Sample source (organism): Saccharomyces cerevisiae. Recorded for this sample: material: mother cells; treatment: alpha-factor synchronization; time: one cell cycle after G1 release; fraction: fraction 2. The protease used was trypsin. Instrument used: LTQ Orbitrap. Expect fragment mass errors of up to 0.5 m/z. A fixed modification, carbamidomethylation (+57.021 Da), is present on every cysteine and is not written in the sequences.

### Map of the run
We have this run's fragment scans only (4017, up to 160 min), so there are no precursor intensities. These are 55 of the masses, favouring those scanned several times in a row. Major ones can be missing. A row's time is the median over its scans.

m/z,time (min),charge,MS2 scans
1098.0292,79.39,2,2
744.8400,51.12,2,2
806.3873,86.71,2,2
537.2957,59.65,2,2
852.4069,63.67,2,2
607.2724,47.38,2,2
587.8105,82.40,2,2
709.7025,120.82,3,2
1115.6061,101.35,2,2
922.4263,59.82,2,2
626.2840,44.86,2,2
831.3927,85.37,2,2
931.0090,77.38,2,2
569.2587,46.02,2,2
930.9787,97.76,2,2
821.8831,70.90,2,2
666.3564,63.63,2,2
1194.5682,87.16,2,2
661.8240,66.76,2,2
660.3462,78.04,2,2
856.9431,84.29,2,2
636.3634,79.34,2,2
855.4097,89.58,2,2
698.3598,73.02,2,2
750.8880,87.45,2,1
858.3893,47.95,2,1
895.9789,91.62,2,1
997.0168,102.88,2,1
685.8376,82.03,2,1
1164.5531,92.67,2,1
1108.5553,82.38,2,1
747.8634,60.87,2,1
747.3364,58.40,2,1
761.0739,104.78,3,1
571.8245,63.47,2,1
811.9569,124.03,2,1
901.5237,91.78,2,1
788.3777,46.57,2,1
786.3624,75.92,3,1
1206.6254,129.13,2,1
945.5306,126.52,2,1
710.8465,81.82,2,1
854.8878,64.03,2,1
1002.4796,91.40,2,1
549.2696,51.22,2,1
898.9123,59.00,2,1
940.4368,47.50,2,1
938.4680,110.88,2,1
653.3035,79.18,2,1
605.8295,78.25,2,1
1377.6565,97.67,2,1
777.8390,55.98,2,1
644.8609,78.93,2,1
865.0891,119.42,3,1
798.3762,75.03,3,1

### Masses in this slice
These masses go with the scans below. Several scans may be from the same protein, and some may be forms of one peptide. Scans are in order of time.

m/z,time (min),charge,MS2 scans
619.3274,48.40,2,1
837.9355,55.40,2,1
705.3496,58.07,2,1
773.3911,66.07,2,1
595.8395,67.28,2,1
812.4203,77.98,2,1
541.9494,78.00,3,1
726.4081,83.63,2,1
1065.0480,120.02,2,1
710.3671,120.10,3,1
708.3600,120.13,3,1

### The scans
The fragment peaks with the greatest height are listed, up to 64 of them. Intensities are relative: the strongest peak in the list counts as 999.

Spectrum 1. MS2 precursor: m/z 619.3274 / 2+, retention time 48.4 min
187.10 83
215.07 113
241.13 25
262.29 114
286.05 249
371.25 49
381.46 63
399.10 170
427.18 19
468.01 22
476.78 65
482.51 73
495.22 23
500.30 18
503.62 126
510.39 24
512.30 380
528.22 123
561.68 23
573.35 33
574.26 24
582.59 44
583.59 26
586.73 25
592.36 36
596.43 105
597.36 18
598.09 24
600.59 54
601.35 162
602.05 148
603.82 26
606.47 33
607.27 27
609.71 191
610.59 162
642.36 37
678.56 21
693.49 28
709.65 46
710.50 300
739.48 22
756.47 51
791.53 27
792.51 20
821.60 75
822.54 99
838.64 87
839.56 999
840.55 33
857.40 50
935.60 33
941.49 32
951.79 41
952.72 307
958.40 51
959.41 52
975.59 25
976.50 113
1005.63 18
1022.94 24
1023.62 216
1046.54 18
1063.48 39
Proposed sequence: DVAIENNTLSR[+6.0201]
Assignment confidence: 99%
Protein: Exosome complex component RRP43 (RRP43, P25359)
Assignments: y4 at 482.51; y5 +N at 596.43; y6 +N at 710.50; y7 +E at 839.56; y8 +I at 952.72; y9 +A at 1023.62; y9²⁺ at 512.30; b2 +DV at 215.07; b3 +A at 286.05; b4 +I at 399.10; b5 +E at 528.22; b6 +N at 642.36; b7 +N at 756.47; b8 +T at 857.40; y6-NH3 at 693.49; y7-H2O at 821.60; y7-NH3 at 822.54; y8-NH3 at 935.60; y9-H2O at 1005.63; y9-H2O²⁺ at 503.62; b5-H2O at 510.39; b7-NH3 at 739.48; a2 at 187.10; a4 at 371.25; y5+i at 597.36

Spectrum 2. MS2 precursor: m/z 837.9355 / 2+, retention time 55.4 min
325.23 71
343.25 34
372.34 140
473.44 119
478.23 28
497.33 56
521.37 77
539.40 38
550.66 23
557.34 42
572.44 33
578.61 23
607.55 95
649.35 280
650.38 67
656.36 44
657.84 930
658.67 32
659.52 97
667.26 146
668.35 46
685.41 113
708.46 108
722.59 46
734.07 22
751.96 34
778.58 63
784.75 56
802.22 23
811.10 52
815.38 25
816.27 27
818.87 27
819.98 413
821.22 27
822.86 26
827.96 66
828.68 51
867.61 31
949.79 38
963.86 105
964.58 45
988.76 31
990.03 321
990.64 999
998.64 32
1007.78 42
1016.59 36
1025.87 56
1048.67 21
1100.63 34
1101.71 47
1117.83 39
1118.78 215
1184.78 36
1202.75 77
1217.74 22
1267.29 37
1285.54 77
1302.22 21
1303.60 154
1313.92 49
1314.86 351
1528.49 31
Proposed sequence: GDSTPVQPDLSVTPQK[+6.0201]
Assignment confidence: 99%
Protein: Nucleoporin NUP60 (NUP60, P39705)
Assignments: y7 at 778.58; y9 +PD at 990.64; y10 +Q at 1118.78; y11 +V at 1217.74; y12 +P at 1314.86; y12²⁺ at 657.84; y13²⁺ +T at 708.46; y14²⁺ +S at 751.96; b6 at 557.34; b7 +Q at 685.41; y10-H2O at 1100.63; y10-NH3 at 1101.71; b4-H2O at 343.25; b6-H2O at 539.40; b7-H2O at 667.26

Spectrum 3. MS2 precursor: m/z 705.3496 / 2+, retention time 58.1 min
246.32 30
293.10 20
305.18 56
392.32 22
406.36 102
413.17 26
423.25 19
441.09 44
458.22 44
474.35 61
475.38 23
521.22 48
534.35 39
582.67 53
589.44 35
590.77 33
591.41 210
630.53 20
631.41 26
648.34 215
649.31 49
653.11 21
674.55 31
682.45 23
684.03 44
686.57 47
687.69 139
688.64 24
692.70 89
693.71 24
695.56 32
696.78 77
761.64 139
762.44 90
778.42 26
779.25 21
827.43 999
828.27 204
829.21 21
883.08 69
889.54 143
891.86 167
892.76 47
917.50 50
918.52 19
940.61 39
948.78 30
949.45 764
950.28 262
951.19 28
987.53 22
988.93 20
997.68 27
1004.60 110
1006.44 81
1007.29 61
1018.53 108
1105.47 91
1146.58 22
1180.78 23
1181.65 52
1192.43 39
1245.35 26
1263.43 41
Proposed sequence: DIYEQLNQTSAK
Assignment confidence: 99%
Protein: D-3-phosphoglycerate dehydrogenase 1 (SER3, P40054)
Assignments: y3 +SAK at 305.18; y4 +T at 406.36; y5 +Q at 534.35; y6 +N at 648.34; y7 +L at 761.64; y8 +Q at 889.54; y9 +E at 1018.53; y10 +Y at 1181.65; y10²⁺ at 591.41; b3 +DIY at 392.32; b4 +E at 521.22; b8 at 1004.60; b9 +T at 1105.47; b10 +S at 1192.43; y6-H2O at 630.53; b8-NH3 at 987.53

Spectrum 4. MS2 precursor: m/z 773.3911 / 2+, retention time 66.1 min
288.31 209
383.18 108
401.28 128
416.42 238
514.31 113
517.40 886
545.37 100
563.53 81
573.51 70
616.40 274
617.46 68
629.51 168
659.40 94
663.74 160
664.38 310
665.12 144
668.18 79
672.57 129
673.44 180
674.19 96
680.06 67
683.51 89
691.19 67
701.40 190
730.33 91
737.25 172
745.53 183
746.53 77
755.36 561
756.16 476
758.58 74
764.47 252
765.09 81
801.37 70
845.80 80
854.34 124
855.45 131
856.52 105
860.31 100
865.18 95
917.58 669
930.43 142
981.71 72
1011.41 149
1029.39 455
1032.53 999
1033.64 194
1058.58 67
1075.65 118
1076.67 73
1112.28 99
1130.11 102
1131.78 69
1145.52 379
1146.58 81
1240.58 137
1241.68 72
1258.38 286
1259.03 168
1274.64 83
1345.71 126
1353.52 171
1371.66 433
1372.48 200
Proposed sequence: SIAEIDGDEVTQIR
Assignment confidence: 99%
Protein: Putative endoplasmic reticulum mannosidase MNL2 (MNL2, Q12205)
Assignments: y2 +IR at 288.31; y3 +Q at 416.42; y4 +T at 517.40; y5 +V at 616.40; y6 +E at 745.53; y7 +D at 860.31; y8 +G at 917.58; y9 +D at 1032.53; y10 +I at 1145.52; y10²⁺ at 573.51; y11 +E at 1274.64; y12 +A at 1345.71; y12²⁺ at 673.44; b4 at 401.28; b5 +I at 514.31; b6 +D at 629.51; b8 +GD at 801.37; b9 +E at 930.43; b10 +V at 1029.39; b13 +TQI at 1371.66; y12-H2O²⁺ at 664.38; b4-H2O at 383.18; b10-H2O at 1011.41; b12-H2O at 1240.58; parent-H2O²⁺ at 764.47; y5+i at 617.46; y6+i at 746.53; y9+i at 1033.64; y10+i at 1146.58; b13+i at 1372.48

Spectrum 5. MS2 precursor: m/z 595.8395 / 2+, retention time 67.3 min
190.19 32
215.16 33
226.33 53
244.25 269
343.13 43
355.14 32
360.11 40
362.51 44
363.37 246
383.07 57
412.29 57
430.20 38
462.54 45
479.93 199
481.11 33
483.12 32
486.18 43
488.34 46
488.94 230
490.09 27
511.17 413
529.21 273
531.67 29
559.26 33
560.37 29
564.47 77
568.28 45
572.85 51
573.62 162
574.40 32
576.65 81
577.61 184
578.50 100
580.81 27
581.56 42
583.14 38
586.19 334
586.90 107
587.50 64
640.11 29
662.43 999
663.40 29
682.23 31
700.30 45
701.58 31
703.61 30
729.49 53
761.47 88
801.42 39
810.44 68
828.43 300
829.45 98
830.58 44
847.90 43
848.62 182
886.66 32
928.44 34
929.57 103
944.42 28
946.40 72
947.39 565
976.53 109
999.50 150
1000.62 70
Proposed sequence: DVQSVAEVLPK[+6.0201]
Assignment confidence: 99%
Protein: Tryptophan synthase (TRP5, P00931)
Assignments: y3 +LPK[+6.0201] at 363.37; y4 +V at 462.54; y6 +AE at 662.43; y7 +V at 761.47; y8 +S at 848.62; y9 +Q at 976.53; y9²⁺ at 488.94; b2 +DV at 215.16; b3 +Q at 343.13; b4 +S at 430.20; b5 +V at 529.21; b7 +AE at 729.49; b8 +V at 828.43; y9-H2O²⁺ at 479.93; b4-H2O at 412.29; b5-H2O at 511.17; b8-H2O at 810.44; parent-H2O²⁺ at 586.90; y6+i at 663.40; b8+i at 829.45

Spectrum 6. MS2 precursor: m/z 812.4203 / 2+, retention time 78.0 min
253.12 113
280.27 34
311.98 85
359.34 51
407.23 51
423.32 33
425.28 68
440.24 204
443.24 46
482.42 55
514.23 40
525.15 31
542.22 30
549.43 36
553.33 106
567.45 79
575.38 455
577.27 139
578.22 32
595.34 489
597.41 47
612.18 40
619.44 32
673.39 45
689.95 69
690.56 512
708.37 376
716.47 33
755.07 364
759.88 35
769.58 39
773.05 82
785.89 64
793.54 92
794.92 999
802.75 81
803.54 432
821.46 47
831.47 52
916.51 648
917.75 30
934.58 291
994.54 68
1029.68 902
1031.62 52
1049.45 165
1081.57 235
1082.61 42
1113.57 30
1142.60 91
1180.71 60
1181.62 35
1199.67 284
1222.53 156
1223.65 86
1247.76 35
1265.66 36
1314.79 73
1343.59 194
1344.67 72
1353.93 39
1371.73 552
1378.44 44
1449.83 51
Proposed sequence: DHGDGILLIDSEIAR
Assignment confidence: 99%
Protein: 26S proteasome regulatory subunit RPN9 (RPN9, Q04062)
Assignments: y3 +IAR at 359.34; y5 +SE at 575.38; y6 +D at 690.56; y8 +LI at 916.51; y9 +L at 1029.68; y10 +I at 1142.60; y11 +G at 1199.67; y12 +D at 1314.79; y13 +G at 1371.73; y14²⁺ +H at 755.07; b2 +DH at 253.12; b4 +GD at 425.28; b6 +GI at 595.34; b7 +L at 708.37; b8 +L at 821.46; b9 +I at 934.58; b10 +D at 1049.45; b12 +SE at 1265.66; b14 +IA at 1449.83; y6-NH3 at 673.39; y13-H2O at 1353.93; b4-H2O at 407.23; b6-H2O at 577.27; b10-H2O at 1031.62; b12-H2O at 1247.76; a6 at 567.45; a8 at 793.54; b6-H2O+i at 578.22

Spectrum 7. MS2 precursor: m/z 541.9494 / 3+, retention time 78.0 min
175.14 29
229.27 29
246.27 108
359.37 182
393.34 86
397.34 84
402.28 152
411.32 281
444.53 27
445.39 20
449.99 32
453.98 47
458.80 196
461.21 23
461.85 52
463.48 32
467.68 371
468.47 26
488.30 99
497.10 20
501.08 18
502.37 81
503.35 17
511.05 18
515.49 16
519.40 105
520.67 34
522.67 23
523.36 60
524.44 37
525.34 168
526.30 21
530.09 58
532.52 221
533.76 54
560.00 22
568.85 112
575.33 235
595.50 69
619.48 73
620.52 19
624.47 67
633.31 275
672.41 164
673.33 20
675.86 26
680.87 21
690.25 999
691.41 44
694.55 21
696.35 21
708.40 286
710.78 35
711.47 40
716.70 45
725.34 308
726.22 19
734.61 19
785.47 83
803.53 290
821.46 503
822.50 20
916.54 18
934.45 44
The same neutral mass as scan 6, in a different charge state and at about the same time. Recurring here: scan 6's b7, b8, b9, y3 and y5.
Proposed sequence: DHGDGILLIDSEIAR
Assignment confidence: 99%
Protein: 26S proteasome regulatory subunit RPN9 (RPN9, Q04062)
Assignments: y1 +R at 175.14; y2 +A at 246.27; y3 +I at 359.37; y4 +E at 488.30; y5 +S at 575.33; y7 +ID at 803.53; b7 at 708.40; b8 +L at 821.46; b8²⁺ at 411.32; b9 +I at 934.45; b9²⁺ at 467.68; b10²⁺ +D at 525.34; b11²⁺ +S at 568.85; b12²⁺ +E at 633.31; b14²⁺ +IA at 725.34; y2-NH3 at 229.27; y6-H2O at 672.41; y7-H2O at 785.47; y7-H2O²⁺ at 393.34; y7²⁺ or b8-H2O²⁺ at 402.28; y8²⁺ or b9-H2O²⁺ at 458.80; b13²⁺ or y6 at 690.25; b8+i at 822.50

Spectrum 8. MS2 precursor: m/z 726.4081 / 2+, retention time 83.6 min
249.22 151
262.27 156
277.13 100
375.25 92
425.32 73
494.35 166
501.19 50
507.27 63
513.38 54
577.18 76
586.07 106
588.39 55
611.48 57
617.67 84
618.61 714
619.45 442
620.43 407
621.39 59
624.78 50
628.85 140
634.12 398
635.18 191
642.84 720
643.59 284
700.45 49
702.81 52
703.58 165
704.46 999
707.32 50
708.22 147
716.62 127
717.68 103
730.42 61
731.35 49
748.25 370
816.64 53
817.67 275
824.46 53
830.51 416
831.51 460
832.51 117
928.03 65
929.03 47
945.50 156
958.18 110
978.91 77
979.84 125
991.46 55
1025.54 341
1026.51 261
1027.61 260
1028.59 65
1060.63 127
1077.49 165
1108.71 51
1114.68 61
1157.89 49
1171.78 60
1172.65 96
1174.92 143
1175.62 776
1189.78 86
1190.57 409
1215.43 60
Proposed sequence: YIDDQIPILIDK[+6.0201]
Assignment confidence: 99%
Protein: GPI ethanolamine phosphate transferase 1 (MCD4, P36051)
Assignments: y4 at 494.35; y6 +PI at 704.46; y7 +I at 817.67; y8 +Q at 945.50; y9 +D at 1060.63; y10 +D at 1175.62; y10²⁺ at 588.39; b2 +YI at 277.13; b4 +DD at 507.27; b6 +QI at 748.25; b6-H2O at 730.42; a2 at 249.22

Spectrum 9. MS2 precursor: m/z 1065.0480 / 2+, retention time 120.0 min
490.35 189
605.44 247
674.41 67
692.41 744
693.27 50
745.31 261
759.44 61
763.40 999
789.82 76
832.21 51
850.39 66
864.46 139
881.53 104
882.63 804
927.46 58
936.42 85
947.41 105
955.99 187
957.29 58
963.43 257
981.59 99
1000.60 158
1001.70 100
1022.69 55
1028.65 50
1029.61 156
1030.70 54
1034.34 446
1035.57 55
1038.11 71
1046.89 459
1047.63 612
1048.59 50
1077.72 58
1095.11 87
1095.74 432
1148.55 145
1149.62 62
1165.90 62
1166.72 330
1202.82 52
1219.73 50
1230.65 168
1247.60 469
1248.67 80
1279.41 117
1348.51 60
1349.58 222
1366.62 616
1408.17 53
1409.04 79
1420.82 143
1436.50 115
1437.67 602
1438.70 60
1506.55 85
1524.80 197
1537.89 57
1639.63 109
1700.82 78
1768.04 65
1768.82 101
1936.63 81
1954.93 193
Proposed sequence: FAPIYEEIANVLASDESVR[+6.0201]
Assignment confidence: 99%
Protein: Protein disulfide-isomerase EUG1 (EUG1, P32474)
Assignments: y8 at 882.63; y9 +V at 981.59; y10 +N at 1095.74; y11 +A at 1166.72; y12 +I at 1279.41; y14 +EE at 1537.89; y15 +Y at 1700.82; y17²⁺ +PI at 955.99; b7 at 850.39; b8 +I at 963.43; b9 +A at 1034.34; b10 +N at 1148.55; b11 +V at 1247.60; y8-H2O at 864.46; y10-H2O at 1077.72; b7-H2O at 832.21; b11-NH3 at 1230.65; a11 at 1219.73; b11+i at 1248.67

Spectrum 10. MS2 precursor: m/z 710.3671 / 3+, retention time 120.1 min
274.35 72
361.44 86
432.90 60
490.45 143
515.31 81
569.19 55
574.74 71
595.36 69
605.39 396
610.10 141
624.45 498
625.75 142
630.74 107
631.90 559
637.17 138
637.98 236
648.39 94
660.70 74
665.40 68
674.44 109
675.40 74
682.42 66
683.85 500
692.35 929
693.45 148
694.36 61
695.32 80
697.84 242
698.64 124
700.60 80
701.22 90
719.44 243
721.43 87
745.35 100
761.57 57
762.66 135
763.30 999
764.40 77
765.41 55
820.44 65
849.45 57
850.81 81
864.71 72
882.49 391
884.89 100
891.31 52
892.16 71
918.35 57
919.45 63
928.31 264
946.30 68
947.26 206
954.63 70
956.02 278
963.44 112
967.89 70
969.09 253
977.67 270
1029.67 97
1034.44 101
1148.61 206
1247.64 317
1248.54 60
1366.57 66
Same neutral mass as scan 9, in a different charge state and at about the same time. The peaks in common include scan 9's b8, b9, b10, b11, y8 and y17²⁺.
Proposed sequence: FAPIYEEIANVLASDESVR[+6.0201]
Assignment confidence: 85%
Next best: another sequence or form (prob. 15%)
Protein: Protein disulfide-isomerase EUG1 (EUG1, P32474)
Assignments: y8 at 882.49; y15²⁺ at 850.81; y17²⁺ +PI at 956.02; b6 at 721.43; b6²⁺ at 361.44; b8 +EI at 963.44; b9 +A at 1034.44; b10 +N at 1148.61; b11 +V at 1247.64; b11²⁺ at 624.45; b11+i at 1248.54

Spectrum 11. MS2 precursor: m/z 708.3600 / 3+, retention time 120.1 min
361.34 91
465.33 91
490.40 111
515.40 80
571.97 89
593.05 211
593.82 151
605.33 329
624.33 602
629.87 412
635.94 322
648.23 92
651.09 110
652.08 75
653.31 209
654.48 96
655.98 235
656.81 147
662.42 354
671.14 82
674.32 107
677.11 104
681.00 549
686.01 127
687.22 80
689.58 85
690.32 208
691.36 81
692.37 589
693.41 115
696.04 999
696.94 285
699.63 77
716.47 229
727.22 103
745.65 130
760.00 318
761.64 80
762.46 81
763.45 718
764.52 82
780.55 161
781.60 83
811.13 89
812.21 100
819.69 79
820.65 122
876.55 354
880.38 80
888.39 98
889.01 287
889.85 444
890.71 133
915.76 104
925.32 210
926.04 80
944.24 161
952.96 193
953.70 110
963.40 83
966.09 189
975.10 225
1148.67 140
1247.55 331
Compared with scan 10, this peptide measures about 6.02 Da lighter. Shared peaks include that scan's b8, b10, b11 and b11²⁺. Shifted by that mass, divided by the ion's charge: scan 10's y8 to 876.55, y17²⁺ to 952.96.
Proposed sequence: FAPIYEEIANVLASDESVR
Assignment confidence: 99%
Protein: Protein disulfide-isomerase EUG1 (EUG1, P32474)
Assignments: y3 +SVR at 361.34; y4 +E at 490.40; y5 +D at 605.33; y6 +S at 692.37; y7 +A at 763.45; y8 +L at 876.55; y17²⁺ at 952.96; b8 at 963.40; b10 +AN at 1148.67; b11 +V at 1247.55; b11²⁺ at 624.33; b12²⁺ +L at 681.00; b13²⁺ +A at 716.47; b14²⁺ +S at 760.00; b18²⁺ at 975.10; y6-H2O at 674.32; b18-H2O²⁺ at 966.09; y6+i at 693.41; y7+i at 764.52

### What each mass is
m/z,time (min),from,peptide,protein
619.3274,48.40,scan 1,DVAIENNTLSR[+6.0201],RRP43
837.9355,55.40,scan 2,GDSTPVQPDLSVTPQK[+6.0201],NUP60
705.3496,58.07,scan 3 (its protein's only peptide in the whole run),DIYEQLNQTSAK,SER3 (rests on one peptide)
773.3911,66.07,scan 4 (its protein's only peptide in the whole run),SIAEIDGDEVTQIR,MNL2 (rests on one peptide)
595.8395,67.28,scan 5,DVQSVAEVLPK[+6.0201],TRP5
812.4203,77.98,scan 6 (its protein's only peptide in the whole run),DHGDGILLIDSEIAR,RPN9 (rests on one peptide)
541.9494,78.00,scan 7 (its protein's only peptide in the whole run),DHGDGILLIDSEIAR,RPN9 (rests on one peptide)
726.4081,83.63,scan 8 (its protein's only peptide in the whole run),YIDDQIPILIDK[+6.0201],MCD4 (rests on one peptide)
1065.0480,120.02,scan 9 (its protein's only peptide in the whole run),FAPIYEEIANVLASDESVR[+6.0201],EUG1 (rests on one peptide)
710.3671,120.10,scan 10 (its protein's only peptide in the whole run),FAPIYEEIANVLASDESVR[+6.0201],EUG1 (rests on one peptide)
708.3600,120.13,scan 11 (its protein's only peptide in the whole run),FAPIYEEIANVLASDESVR,EUG1 (rests on one peptide)